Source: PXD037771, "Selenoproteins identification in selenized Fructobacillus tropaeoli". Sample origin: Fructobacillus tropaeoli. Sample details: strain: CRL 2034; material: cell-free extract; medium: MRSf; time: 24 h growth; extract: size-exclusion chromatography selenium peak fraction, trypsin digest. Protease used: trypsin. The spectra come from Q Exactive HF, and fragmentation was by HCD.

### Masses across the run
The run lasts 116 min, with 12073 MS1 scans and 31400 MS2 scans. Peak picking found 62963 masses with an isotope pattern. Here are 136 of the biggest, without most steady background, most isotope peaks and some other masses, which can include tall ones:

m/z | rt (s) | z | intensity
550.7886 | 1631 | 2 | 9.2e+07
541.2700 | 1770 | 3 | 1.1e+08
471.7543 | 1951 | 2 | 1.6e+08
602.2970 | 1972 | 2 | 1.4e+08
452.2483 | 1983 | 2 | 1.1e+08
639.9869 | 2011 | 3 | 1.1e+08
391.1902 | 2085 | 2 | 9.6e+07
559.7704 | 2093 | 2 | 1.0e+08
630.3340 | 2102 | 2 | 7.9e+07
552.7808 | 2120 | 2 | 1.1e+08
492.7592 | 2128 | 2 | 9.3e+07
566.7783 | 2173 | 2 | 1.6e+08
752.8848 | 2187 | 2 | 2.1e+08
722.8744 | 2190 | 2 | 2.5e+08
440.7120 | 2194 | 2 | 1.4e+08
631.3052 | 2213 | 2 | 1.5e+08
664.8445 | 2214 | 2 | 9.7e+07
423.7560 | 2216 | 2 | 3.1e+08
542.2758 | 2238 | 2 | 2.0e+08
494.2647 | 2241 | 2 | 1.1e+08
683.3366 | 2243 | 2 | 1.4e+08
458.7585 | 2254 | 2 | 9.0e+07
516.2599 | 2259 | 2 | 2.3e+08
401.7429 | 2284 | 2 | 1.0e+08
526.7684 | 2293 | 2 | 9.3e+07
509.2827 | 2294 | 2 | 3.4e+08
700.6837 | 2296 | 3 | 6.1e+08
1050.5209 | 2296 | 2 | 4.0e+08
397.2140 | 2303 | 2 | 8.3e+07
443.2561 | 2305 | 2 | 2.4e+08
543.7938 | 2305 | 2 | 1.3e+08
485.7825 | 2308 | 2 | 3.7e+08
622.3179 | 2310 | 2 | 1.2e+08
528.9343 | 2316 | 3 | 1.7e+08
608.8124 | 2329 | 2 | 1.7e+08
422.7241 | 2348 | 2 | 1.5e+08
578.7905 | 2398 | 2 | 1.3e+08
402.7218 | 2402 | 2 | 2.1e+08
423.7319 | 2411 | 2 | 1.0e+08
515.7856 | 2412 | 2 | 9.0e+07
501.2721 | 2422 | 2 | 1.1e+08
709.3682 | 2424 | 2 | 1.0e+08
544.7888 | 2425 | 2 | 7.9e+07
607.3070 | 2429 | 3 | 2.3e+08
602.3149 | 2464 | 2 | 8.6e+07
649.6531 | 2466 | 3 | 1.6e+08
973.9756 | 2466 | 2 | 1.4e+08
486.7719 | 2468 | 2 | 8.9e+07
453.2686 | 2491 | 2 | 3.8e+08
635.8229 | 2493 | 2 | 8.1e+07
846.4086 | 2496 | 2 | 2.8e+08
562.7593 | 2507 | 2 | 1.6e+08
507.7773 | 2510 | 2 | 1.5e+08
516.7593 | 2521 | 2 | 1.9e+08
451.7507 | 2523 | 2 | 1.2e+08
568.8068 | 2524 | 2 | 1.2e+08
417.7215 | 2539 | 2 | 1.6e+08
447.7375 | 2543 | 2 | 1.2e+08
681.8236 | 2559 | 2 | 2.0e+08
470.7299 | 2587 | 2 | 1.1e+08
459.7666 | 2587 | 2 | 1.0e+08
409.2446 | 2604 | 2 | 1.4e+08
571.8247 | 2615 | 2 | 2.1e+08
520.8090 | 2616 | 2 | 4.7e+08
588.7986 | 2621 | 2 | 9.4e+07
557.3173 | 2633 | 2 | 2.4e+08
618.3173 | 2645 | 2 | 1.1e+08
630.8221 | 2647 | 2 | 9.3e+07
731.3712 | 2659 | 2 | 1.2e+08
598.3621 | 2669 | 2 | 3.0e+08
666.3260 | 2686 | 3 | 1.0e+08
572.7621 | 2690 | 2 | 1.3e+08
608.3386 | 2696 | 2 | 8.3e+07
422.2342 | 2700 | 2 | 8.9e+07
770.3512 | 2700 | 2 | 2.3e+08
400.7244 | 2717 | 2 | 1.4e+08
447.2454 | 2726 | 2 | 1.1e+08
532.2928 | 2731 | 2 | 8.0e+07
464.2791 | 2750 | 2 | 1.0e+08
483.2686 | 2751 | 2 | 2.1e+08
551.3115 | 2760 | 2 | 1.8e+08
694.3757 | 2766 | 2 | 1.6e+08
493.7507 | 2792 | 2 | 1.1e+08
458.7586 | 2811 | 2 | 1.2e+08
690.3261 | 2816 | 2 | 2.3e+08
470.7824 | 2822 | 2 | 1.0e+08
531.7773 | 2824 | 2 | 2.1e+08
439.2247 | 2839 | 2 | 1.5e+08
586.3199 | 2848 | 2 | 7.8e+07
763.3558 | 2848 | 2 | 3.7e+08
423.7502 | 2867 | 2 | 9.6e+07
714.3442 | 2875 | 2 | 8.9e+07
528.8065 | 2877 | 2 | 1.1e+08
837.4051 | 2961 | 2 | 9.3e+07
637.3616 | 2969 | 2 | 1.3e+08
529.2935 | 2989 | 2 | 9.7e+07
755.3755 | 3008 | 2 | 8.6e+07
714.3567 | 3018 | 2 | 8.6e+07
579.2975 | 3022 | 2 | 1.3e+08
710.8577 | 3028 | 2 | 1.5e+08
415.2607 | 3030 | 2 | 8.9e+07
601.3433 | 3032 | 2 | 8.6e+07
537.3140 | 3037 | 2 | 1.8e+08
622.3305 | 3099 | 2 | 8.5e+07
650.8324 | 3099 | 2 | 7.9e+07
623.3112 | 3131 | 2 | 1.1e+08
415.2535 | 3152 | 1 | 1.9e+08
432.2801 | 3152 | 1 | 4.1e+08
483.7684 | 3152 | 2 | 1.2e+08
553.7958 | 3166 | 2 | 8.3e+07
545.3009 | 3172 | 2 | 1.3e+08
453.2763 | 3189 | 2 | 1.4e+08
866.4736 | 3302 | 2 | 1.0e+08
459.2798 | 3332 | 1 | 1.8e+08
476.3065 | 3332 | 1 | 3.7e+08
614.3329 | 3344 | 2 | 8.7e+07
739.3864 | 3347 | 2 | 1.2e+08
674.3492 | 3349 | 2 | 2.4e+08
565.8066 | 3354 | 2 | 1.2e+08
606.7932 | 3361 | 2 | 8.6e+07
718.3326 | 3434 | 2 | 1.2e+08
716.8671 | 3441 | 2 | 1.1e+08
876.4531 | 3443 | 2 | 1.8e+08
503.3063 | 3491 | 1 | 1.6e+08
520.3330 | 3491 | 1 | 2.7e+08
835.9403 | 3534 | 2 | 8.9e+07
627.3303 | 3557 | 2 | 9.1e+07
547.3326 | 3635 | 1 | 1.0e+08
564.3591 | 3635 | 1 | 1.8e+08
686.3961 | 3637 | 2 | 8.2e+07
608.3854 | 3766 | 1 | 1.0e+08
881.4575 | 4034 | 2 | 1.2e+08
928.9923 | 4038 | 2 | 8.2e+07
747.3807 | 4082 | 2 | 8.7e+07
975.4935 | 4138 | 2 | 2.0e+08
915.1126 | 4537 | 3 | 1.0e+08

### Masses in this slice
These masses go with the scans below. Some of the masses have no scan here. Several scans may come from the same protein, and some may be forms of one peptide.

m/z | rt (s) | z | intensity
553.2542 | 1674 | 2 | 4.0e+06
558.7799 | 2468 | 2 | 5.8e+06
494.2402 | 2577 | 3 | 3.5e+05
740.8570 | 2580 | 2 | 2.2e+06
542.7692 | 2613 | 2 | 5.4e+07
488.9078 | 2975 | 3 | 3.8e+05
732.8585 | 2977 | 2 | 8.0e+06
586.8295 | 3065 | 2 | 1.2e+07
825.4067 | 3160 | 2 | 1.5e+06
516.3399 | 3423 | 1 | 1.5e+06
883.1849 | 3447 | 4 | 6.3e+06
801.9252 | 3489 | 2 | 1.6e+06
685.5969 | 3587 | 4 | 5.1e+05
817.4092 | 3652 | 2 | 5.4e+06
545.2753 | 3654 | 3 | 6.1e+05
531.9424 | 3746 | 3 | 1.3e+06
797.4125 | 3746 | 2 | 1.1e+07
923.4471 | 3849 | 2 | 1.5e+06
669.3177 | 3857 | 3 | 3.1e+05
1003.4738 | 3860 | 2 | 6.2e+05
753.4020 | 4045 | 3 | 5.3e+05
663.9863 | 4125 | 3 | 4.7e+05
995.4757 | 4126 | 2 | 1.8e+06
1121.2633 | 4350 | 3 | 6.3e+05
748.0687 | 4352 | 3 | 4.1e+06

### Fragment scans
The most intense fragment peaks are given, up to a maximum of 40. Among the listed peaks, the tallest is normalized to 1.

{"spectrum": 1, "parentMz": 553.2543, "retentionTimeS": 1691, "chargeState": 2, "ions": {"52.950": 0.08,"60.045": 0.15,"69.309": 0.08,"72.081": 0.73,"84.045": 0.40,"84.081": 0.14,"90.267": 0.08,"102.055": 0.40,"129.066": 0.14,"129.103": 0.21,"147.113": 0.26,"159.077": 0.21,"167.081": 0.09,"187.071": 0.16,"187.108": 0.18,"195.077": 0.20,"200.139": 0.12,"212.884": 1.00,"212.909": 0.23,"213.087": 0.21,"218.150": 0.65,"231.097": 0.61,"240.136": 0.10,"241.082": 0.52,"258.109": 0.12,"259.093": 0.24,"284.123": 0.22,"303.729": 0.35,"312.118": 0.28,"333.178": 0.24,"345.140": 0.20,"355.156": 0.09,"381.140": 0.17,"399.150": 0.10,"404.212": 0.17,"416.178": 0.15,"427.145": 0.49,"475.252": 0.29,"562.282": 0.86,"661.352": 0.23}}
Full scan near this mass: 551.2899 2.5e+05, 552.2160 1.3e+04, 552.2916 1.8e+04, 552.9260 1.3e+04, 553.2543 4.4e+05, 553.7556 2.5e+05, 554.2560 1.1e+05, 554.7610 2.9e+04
Potential peptides:
* EEADVSAADAK, high, 99%
Annotation: Imm-S (60.05) | Imm-V (72.08) | Imm-E-H2O (84.05) | Imm-K-NH3 (84.08) | a1 (102.06) | y1-H2O (129.10) | y1 (147.11) | int(SA) (159.08) | int(AD) (187.07) | int(VS) (187.11) | y2-H2O (200.14) | y2 (218.15) | a2 (231.10) | b2-H2O (241.08) | int(AAD) (258.11) | b2 (259.09) | b3-H2O (312.12) | y3 (333.18) | int(SAAD) (345.14) | y4 (404.21) | b4-H2O (427.15) | y5 (475.25) | y6 (562.28) | y7 (661.35)

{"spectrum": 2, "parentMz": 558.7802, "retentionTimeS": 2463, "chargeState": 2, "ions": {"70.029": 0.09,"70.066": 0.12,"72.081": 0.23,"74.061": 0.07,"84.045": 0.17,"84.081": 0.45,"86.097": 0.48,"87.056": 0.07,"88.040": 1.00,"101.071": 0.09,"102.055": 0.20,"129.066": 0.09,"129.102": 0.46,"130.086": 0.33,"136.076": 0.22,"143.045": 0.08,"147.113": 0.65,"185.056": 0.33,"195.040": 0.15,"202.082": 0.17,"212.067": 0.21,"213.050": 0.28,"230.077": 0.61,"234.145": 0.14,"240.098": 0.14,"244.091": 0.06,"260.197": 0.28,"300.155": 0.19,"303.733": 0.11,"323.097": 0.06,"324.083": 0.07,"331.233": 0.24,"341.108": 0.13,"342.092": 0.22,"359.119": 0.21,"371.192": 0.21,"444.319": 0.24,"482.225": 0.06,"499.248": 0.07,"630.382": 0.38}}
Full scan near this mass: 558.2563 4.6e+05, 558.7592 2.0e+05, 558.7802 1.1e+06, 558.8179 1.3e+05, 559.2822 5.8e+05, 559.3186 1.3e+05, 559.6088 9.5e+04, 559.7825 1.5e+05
Potential peptides:
* DNEQADLAIK, high, 99%
Annotation: Imm-E-H2O (84.05) | Imm-K-NH3 (84.08) | Imm-L/I (86.10) | Imm-N (87.06) | a1 (88.04) | Imm-Q (101.07) | Imm-E (102.06) | y1-H2O (129.10) | y1-NH3 (130.09) | y1 (147.11) | a2 (202.08) | b2-H2O (212.07) | b2-NH3 (213.05) | b2 (230.08) | int(NE) (244.09) | y2 (260.20) | int(ADL) (300.16) | y3 (331.23) | b3-H2O (341.11) | b3-NH3 (342.09) | b3 (359.12) | int(ADLA) (371.19) | y4 (444.32) | y6 (630.38)

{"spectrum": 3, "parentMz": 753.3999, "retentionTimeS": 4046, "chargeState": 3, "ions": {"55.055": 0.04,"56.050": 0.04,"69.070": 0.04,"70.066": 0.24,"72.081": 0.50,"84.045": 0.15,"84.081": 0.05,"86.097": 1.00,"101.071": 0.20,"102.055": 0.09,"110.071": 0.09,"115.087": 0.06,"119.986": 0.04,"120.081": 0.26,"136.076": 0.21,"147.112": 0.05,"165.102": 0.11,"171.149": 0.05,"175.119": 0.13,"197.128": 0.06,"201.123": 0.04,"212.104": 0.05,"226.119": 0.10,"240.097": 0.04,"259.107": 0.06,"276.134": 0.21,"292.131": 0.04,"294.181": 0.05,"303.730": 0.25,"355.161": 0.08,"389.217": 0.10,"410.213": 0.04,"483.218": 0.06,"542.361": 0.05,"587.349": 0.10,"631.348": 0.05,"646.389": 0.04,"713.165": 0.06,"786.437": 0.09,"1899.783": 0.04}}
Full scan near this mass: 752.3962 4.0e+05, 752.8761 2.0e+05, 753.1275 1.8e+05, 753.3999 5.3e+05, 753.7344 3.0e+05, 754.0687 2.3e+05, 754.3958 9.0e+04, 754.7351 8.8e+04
Potential peptides:
* FQLLEM(+15.99)PQEQVIAQGLIER, fairly high, 90%
Annotation: Imm-P (70.07) | Imm-V (72.08) | Imm-E-H2O (84.05) | Imm-L/I (86.10) | Imm-Q (101.07) | Imm-E (102.06) | Imm-F (120.08) | y1 (175.12) | int(PQ) (226.12) | b2-NH3 (259.11) | b2 (276.13) | y5(2+) (294.18) | int(PQE) (355.16) | b3 (389.22) | int(PQEQ) (483.22) | y5 (587.35) | b5 (631.35) | y7 (786.44)

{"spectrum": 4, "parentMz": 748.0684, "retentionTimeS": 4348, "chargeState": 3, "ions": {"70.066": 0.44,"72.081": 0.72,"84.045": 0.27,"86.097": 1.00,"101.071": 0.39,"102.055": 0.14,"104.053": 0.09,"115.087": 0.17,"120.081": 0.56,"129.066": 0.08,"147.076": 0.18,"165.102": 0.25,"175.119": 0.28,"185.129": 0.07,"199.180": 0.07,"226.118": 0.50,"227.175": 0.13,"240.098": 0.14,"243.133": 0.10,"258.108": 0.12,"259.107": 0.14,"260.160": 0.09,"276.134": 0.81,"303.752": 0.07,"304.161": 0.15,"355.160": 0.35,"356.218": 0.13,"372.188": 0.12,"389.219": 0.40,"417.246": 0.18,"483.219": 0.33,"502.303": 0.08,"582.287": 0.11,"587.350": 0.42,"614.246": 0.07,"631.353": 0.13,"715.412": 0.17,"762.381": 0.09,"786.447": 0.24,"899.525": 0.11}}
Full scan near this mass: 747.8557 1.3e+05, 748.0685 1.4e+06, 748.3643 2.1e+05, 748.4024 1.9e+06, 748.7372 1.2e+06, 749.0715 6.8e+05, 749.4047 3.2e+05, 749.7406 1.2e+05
Relative to scan 3, the neutral mass is about 15.99 Da lighter. Recurring here: that scan's b2, b3, b5, y1, y5 and y7.
Potential peptides:
* FQLLEMPQEQVIAQGLIER, high, 99%
Annotation: Imm-P (70.07) | Imm-V (72.08) | Imm-E-H2O (84.05) | Imm-L/I (86.10) | Imm-Q (101.07) | Imm-E (102.06) | Imm-M (104.05) | Imm-F (120.08) | y1 (175.12) | int(IA) (185.13) | int(LL-CO) (199.18) | int(PQ) (226.12) | int(LL) (227.18) | int(QE-H2O) (240.10) | int(LE) (243.13) | int(QE) (258.11) | b2-NH3 (259.11) | b2 (276.13) | y2 (304.16) | int(PQE) (355.16) | int(LLE) (356.22) | b3-NH3 (372.19) | b3 (389.22) | y3 (417.25) | int(PQEQ) (483.22) | b4 (502.30) | int(PQEQV) (582.29) | y5 (587.35) | b5 (631.35) | y6 (715.41) | b6 (762.38) | y7 (786.45) | y8 (899.53)

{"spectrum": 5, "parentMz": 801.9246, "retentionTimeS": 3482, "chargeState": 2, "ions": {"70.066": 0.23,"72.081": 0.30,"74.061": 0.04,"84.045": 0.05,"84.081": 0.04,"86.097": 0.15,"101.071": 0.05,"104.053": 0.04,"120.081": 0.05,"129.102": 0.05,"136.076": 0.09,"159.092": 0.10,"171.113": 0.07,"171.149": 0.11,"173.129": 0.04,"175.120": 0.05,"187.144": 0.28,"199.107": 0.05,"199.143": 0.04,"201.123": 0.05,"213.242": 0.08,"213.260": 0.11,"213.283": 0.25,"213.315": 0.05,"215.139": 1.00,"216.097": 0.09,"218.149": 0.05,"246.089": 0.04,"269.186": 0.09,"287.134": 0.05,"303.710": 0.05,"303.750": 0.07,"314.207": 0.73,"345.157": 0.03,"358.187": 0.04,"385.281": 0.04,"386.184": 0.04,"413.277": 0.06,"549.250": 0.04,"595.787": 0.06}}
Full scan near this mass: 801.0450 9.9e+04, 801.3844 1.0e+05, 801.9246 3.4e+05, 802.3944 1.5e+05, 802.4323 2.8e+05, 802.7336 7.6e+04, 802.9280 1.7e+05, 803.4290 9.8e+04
Potential peptides:
* TLVVPTDEELM(+15.99)IAR, fairly high, 90%
Annotation: Imm-P (70.07) | Imm-V (72.08) | a1 (74.06) | Imm-E-H2O (84.05) | Imm-L/I (86.10) | Imm-M (104.05) | int(PT-CO) (171.11) | int(VV-CO) (171.15) | y1 (175.12) | a2 (187.14) | int(PT) (199.11) | int(VV) (199.14) | b2 (215.14) | b3 (314.21) | a4 (385.28) | b4 (413.28) | y10(2+) (595.79)

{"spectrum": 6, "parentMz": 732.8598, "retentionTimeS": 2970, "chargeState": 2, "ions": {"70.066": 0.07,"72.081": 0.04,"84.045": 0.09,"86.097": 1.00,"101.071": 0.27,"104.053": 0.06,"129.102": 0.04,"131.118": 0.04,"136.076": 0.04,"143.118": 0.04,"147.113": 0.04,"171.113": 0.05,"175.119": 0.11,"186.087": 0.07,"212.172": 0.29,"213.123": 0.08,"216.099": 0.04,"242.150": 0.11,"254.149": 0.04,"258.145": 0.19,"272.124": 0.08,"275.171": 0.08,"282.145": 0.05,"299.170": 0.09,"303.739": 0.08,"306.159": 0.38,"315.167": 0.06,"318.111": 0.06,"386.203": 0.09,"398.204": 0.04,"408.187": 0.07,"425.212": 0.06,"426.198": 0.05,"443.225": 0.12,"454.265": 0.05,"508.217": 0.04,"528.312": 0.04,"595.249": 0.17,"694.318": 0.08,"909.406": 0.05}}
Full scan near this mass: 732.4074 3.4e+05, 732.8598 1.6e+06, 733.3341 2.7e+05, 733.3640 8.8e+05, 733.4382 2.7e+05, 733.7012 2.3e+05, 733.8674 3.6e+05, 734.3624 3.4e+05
Potential peptides:
* SGLQGISQVSSDMR, high, 99%
Annotation: Imm-V (72.08) | Imm-Q-NH3 (84.05) | Imm-L/I (86.10) | Imm-Q (101.07) | Imm-M (104.05) | int(GL-CO) (143.12) | int(GL) (171.11) | y1 (175.12) | int(QG) (186.09) | int(SQ) (216.10) | int(LQ) (242.15) | b3 (258.15) | int(GLQ) (299.17) | y2 (306.16) | int(SQV) (315.17) | b4 (386.20) | b5-H2O (425.21) | b5-NH3 (426.20) | b5 (443.23) | y4 (508.22) | y5 (595.25) | y6 (694.32) | y8 (909.41)

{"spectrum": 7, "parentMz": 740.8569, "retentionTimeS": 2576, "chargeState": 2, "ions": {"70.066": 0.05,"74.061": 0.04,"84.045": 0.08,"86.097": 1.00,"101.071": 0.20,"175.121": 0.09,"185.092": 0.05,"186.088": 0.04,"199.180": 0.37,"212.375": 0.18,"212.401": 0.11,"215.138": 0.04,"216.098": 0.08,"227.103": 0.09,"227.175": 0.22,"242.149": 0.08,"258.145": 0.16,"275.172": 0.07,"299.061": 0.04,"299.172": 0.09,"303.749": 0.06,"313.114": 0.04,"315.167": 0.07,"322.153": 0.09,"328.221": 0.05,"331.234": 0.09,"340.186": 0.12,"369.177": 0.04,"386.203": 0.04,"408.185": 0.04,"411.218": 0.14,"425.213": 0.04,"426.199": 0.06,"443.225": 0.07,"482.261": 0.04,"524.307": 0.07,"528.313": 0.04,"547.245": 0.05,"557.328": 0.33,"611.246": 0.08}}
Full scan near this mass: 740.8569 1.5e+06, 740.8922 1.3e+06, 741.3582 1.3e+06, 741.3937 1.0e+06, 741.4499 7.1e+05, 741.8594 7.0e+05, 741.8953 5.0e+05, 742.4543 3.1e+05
Relative to scan 6, this peptide measures about 15.99 Da heavier. Shared peaks include that scan's b3, b4, b5 and y1. Moved by the same mass: that scan's y2 to 322.15, y5 to 611.25.
Potential peptides:
* SGLQGISQVSSDM(+15.99)R, fairly high, 90%
Annotation: Imm-Q-NH3 (84.05) | Imm-L/I (86.10) | Imm-Q (101.07) | y1 (175.12) | b3 (258.15) | int(GLQ) (299.17) | int(SQV) (315.17) | y2 (322.15) | b4-NH3 (369.18) | b4 (386.20) | b5-H2O (425.21) | b5-NH3 (426.20) | b5 (443.23) | y5-CH4SO (547.25) | y5 (611.25)

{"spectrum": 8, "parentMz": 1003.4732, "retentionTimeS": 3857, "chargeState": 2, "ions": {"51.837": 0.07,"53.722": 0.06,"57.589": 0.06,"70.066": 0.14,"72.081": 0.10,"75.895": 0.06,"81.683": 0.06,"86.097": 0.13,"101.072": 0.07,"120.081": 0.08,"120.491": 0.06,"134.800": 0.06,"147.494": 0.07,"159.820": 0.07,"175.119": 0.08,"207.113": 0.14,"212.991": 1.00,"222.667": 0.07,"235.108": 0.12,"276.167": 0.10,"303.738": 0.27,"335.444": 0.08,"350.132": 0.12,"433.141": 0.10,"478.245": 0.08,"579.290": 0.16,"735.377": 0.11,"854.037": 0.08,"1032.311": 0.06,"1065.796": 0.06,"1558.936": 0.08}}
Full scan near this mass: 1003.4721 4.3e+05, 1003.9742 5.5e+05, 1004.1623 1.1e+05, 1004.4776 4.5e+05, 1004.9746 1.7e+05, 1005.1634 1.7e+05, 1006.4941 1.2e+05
Potential peptides:
* SFDTSM(+15.99)GFTPLAGVTMATR, fairly high, 90%
Annotation: Imm-P (70.07) | Imm-V (72.08) | Imm-L/I (86.10) | Imm-F (120.08) | y1 (175.12) | a2 (207.11) | b2 (235.11) | y2 (276.17) | b3 (350.13) | y4 (478.25) | y5 (579.29) | y7 (735.38)

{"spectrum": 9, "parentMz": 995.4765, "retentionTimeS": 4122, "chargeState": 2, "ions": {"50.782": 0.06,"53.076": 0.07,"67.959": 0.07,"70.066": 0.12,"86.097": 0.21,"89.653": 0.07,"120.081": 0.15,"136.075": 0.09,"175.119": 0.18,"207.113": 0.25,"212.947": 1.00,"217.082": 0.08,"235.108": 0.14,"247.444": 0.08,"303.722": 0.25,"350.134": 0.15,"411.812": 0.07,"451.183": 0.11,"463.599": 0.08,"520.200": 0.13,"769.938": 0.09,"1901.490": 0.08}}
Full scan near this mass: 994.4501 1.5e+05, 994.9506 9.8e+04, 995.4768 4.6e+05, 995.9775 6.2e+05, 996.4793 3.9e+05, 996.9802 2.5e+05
Relative to scan 8, this peptide measures about 15.99 Da lighter. The peaks in common include that scan's b2, b3 and y1.
Potential peptides:
* SFDTSMGFTPLAGVTMATR, low, 60%
Annotation: Imm-P (70.07) | Imm-L/I (86.10) | Imm-F (120.08) | y1 (175.12) | a2 (207.11) | int(DT) (217.08) | b2 (235.11) | b3 (350.13) | b4 (451.18) | b5-H2O (520.20)

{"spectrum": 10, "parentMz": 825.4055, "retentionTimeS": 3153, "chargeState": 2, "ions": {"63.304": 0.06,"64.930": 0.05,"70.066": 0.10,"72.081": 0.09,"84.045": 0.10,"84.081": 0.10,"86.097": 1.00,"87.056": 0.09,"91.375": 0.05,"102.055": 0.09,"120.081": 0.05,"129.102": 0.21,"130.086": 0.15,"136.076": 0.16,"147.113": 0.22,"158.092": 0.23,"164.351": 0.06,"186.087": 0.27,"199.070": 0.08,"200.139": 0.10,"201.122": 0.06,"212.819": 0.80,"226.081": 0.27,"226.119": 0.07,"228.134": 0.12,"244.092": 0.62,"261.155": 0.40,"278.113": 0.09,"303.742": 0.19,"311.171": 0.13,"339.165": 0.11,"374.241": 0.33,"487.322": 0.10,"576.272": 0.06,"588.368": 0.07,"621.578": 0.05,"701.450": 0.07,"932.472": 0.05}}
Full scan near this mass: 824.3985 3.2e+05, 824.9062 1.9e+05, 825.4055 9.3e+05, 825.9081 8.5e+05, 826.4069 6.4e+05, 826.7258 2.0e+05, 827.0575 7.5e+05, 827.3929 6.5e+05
Potential peptides:
* ENLSNEDM(+15.99)LTILNK, high, 99%
Annotation: Imm-E-H2O (84.05) | Imm-K-NH3 (84.08) | Imm-L/I (86.10) | Imm-N (87.06) | a1 (102.06) | y1-H2O (129.10) | y1-NH3 (130.09) | y1 (147.11) | int(NL-CO) (200.14) | int(LS) (201.12) | b2-H2O (226.08) | int(NL) (228.13) | b2 (244.09) | y2 (261.16) | b3-H2O (339.17) | y3 (374.24) | y4 (487.32) | y5 (588.37) | y6 (701.45)

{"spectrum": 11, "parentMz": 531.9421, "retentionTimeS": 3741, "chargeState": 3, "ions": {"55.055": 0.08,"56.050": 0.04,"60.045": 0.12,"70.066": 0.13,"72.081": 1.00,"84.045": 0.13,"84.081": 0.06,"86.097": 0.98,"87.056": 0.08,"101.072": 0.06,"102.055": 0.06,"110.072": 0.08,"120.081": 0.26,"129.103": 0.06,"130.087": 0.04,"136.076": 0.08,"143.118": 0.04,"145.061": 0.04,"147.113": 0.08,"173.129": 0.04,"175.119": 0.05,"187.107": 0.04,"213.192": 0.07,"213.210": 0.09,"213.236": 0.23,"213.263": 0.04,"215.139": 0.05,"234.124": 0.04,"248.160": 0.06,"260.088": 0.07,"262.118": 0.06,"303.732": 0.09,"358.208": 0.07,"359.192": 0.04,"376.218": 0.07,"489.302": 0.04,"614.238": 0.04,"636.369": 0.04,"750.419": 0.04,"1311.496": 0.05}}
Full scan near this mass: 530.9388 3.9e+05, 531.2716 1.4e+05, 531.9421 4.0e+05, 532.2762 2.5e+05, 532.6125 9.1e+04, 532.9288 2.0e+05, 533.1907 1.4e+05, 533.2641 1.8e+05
Potential peptides:
* SGDVDASLVNFIQTK, high, 99%
Annotation: a1 (60.05) | Imm-V (72.08) | Imm-Q-NH3 (84.05) | Imm-K-NH3 (84.08) | Imm-L/I (86.10) | Imm-N (87.06) | Imm-Q (101.07) | Imm-F (120.08) | y1-H2O (129.10) | y1-NH3 (130.09) | b2 (145.06) | y1 (147.11) | int(NF-CO) (234.12) | y2 (248.16) | b3 (260.09) | int(NF) (262.12) | y3-H2O (358.21) | y3-NH3 (359.19) | y3 (376.22) | y4 (489.30) | b7-H2O (614.24) | y5 (636.37) | y6 (750.42)

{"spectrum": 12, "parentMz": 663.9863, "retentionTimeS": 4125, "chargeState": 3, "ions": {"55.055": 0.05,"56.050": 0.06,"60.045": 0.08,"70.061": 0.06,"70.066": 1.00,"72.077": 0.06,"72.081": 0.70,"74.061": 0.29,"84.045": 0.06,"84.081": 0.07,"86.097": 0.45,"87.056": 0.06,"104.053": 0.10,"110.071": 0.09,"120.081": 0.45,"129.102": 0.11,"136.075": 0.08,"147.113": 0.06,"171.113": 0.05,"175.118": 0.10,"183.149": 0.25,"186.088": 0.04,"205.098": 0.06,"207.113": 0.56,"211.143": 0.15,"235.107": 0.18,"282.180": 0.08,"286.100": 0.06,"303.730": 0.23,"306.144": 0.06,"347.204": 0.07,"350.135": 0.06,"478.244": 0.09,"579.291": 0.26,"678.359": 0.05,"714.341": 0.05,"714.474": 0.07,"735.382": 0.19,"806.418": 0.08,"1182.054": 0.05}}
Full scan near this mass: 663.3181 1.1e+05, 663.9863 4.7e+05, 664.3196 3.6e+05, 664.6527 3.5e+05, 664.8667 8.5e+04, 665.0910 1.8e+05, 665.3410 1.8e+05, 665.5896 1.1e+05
Against scan 8, the neutral mass is about 15.99 Da lighter. Shared peaks include that scan's b2, b3, y1, y4, y5 and y7.
Potential peptides:
* SFDTSMGFTPLAGVTMATR, high, 99%
Annotation: a1 (60.05) | Imm-P (70.07) | Imm-V (72.08) | Imm-T (74.06) | Imm-L/I (86.10) | Imm-M (104.05) | Imm-F (120.08) | y1 (175.12) | int(PL-CO) (183.15) | int(GF) (205.10) | a2 (207.11) | int(PL) (211.14) | b2 (235.11) | int(PLA) (282.18) | int(GFT) (306.14) | y3 (347.20) | b3 (350.14) | y4 (478.24) | y5 (579.29) | y6 (678.36) | y7 (735.38) | y8 (806.42)

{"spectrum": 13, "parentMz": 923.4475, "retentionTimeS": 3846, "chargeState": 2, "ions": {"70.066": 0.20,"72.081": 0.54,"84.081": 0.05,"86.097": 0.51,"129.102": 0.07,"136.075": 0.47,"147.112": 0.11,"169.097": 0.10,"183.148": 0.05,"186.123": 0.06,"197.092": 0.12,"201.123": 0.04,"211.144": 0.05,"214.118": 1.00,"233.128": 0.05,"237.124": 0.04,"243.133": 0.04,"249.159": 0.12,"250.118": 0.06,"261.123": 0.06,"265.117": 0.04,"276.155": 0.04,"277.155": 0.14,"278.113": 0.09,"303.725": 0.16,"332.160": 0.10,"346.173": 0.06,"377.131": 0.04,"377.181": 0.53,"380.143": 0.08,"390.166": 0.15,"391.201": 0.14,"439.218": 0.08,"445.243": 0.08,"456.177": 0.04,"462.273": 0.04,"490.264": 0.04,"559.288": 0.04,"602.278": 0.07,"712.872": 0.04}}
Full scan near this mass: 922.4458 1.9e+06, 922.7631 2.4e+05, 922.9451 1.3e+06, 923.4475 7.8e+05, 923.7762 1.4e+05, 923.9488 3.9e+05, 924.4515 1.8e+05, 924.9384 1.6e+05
Potential peptides:
* VNYLYSLPYEYYEK picked at isotope +2, high, 99%
Annotation: Imm-P (70.07) | Imm-V (72.08) | Imm-K-NH3 (84.08) | Imm-L/I (86.10) | y1-H2O (129.10) | Imm-Y (136.08) | y1 (147.11) | int(LP-CO) (183.15) | a2 (186.12) | b2-NH3 (197.09) | int(SL) (201.12) | int(LP) (211.14) | b2 (214.12) | int(PY-CO) (233.13) | int(YL-CO) (249.16) | int(NY-CO) (250.12) | int(PY) (261.12) | y2 (276.16) | int(YL) (277.16) | int(NY) (278.11) | b3 (377.18) | int(PYE) (390.17) | y3 (439.22) | int(YEY) (456.18) | a4 (462.27) | b4 (490.26) | y4 (602.28)

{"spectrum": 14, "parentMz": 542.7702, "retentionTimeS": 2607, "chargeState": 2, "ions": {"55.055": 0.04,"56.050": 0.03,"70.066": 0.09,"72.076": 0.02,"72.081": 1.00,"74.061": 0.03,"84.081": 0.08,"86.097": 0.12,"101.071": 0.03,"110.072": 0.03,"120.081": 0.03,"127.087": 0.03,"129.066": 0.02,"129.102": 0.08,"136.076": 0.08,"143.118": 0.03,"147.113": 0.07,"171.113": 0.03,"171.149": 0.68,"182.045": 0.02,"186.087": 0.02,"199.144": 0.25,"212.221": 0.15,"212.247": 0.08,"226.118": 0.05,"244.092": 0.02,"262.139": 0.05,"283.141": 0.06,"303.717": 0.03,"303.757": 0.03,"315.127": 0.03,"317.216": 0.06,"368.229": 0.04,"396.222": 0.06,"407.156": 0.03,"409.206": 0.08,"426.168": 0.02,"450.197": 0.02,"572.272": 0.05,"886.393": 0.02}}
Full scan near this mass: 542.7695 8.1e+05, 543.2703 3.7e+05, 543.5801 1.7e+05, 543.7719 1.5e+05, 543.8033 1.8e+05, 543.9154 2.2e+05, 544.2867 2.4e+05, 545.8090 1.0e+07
Potential peptides:
* VVAGGEYFDK, high, 99%
Annotation: Imm-V (72.08) | Imm-K-NH3 (84.08) | int(AG-CO) (101.07) | Imm-F (120.08) | int(AG) (129.07) | y1-H2O (129.10) | Imm-Y (136.08) | int(VA-CO) (143.12) | y1 (147.11) | int(VA) (171.11) | a2 (171.15) | int(AGG) (186.09) | b2 (199.14) | int(GGE) (244.09) | y2 (262.14) | int(AGGE) (315.13) | int(GGEY) (407.16) | y3 (409.21) | int(YFD) (426.17) | y4 (572.27) | y8 (886.39)

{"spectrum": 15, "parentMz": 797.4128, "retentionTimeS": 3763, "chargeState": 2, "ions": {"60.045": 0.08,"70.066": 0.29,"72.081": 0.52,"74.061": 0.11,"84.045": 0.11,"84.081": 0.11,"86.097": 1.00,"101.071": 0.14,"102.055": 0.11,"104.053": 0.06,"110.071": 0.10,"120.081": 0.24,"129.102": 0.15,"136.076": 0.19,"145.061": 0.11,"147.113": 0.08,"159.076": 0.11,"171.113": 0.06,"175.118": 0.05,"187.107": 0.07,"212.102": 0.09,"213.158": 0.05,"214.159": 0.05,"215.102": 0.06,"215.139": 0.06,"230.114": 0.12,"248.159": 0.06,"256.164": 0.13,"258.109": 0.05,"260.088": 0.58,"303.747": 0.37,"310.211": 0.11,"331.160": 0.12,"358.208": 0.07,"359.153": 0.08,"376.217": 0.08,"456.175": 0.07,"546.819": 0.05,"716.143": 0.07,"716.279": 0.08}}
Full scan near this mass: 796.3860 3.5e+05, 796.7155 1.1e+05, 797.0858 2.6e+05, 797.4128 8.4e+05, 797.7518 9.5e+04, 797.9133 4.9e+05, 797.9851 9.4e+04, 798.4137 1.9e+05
Same neutral mass as scan 11, in a different charge state and at about the same time. The peaks in common include scan 11's b2, b3, y1, y2 and y3.
Potential peptides:
* SGDVDASLVNFIQTK, fairly high, 90%
Annotation: a1 (60.05) | Imm-V (72.08) | Imm-T (74.06) | Imm-Q-NH3 (84.05) | Imm-K-NH3 (84.08) | Imm-L/I (86.10) | Imm-Q (101.07) | Imm-F (120.08) | y1-H2O (129.10) | b2 (145.06) | y1 (147.11) | int(AS) (159.08) | int(DV-CO) (187.11) | int(QT-H2O) (212.10) | int(LV) (213.16) | int(DV) (215.10) | int(QT) (230.11) | y2 (248.16) | b3 (260.09) | a4 (331.16) | y3-H2O (358.21) | b4 (359.15) | y3 (376.22) | b5-H2O (456.18)

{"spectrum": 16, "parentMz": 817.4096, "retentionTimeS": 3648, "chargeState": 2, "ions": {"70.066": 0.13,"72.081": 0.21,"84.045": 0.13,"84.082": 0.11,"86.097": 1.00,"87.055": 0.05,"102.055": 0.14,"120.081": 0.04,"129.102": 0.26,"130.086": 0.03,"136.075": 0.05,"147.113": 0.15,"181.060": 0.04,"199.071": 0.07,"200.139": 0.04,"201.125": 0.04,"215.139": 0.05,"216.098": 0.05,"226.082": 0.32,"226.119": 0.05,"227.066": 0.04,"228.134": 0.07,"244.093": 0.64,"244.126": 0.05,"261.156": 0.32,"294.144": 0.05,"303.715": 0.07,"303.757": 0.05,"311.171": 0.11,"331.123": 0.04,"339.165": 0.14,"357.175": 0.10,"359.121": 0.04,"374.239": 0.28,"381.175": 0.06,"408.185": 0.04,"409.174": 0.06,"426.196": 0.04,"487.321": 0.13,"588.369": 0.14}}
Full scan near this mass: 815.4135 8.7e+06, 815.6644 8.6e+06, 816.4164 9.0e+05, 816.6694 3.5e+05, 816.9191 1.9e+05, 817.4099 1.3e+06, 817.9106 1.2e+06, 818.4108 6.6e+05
Compared with scan 10, the neutral mass is about 15.99 Da lighter. Shared peaks include scan 10's b2, y1, y2, y3, y4 and y5.
Potential peptides:
* ENLSNEDMLTILNK, high, 99%
Annotation: Imm-E-H2O (84.05) | Imm-K-NH3 (84.08) | Imm-L/I (86.10) | Imm-N (87.06) | a1 (102.06) | y1-H2O (129.10) | y1-NH3 (130.09) | y1 (147.11) | int(NL-CO) (200.14) | int(LS) (201.13) | int(LT) (215.14) | a2 (216.10) | b2-H2O (226.08) | b2-NH3 (227.07) | int(NL) (228.13) | b2 (244.09) | y2-NH3 (244.13) | y2 (261.16) | int(SNE) (331.12) | b3-H2O (339.17) | b3 (357.18) | int(NED) (359.12) | y3 (374.24) | b4-H2O (426.20) | y4 (487.32) | y5 (588.37)

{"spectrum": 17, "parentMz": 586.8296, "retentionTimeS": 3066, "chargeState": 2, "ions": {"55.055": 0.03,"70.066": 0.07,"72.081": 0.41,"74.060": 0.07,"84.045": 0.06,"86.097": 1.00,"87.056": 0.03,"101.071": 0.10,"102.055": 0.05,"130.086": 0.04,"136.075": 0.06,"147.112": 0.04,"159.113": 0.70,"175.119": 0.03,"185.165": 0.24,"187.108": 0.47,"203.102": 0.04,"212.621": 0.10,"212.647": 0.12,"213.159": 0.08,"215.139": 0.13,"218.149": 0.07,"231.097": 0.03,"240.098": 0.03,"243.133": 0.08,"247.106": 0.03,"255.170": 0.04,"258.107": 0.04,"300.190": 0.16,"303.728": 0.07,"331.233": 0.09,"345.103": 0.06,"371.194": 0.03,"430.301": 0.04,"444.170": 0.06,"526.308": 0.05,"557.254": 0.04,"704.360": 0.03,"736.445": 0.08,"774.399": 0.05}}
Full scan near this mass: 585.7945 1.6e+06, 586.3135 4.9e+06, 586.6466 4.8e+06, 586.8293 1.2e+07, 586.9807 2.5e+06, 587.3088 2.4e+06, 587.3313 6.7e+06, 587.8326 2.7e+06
Potential peptides:
* SVLVNDDVLAK, high, 99%
Annotation: Imm-V (72.08) | Imm-L/I (86.10) | Imm-N (87.06) | y1-NH3 (130.09) | y1 (147.11) | a2 (159.11) | int(VL-CO) (185.17) | b2 (187.11) | int(VL) (213.16) | y2 (218.15) | b3 (300.19) | y3 (331.23) | int(NDD) (345.10) | y4 (430.30) | int(VNDD) (444.17) | y7 (774.40)

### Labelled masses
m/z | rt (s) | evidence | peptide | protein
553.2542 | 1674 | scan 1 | EEADVSAADAK | ackA
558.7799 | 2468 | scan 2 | DNEQADLAIK | ackA
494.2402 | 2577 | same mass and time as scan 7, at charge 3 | SGLQGISQVSSDM(+15.99)R | ackA
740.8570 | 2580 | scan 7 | SGLQGISQVSSDM(+15.99)R | ackA
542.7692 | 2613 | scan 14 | VVAGGEYFDK | ackA
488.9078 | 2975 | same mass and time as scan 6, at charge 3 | SGLQGISQVSSDMR | ackA
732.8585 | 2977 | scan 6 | SGLQGISQVSSDMR | ackA
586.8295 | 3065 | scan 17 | SVLVNDDVLAK | ackA
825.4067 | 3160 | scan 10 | ENLSNEDM(+15.99)LTILNK | ackA
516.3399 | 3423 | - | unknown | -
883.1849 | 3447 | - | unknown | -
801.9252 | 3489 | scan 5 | TLVVPTDEELM(+15.99)IAR | ackA
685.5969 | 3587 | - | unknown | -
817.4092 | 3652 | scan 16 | ENLSNEDMLTILNK | ackA
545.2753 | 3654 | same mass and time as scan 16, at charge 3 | ENLSNEDMLTILNK | ackA
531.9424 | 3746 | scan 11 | SGDVDASLVNFIQTK | ackA
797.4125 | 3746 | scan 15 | SGDVDASLVNFIQTK | ackA
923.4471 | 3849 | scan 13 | VNYLYSLPYEYYEK picked at isotope +2 | ackA
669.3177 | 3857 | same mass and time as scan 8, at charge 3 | SFDTSM(+15.99)GFTPLAGVTMATR | ackA
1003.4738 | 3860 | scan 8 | SFDTSM(+15.99)GFTPLAGVTMATR | ackA
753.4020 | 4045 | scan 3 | FQLLEM(+15.99)PQEQVIAQGLIER | ackA
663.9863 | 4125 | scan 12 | SFDTSMGFTPLAGVTMATR | ackA
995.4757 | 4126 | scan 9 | SFDTSMGFTPLAGVTMATR (uncertain) | ackA, if the peptide is right
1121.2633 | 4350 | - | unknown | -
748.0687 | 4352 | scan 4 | FQLLEMPQEQVIAQGLIER | ackA

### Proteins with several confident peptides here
- Scans 1, 2, 3, 4, 5, 6, 7, 8, 10, 11, 12, 13, 14, 15, 16 and 17: 11 peptides of Acetate kinase (ackA, A0A3F3GYV1). These scans cover residues 16-34, 106-126, 172-185, 237-284, 286-299, 307-316, 377-387 and 390-403 of its 410 residues. Scan 9 may belong here too.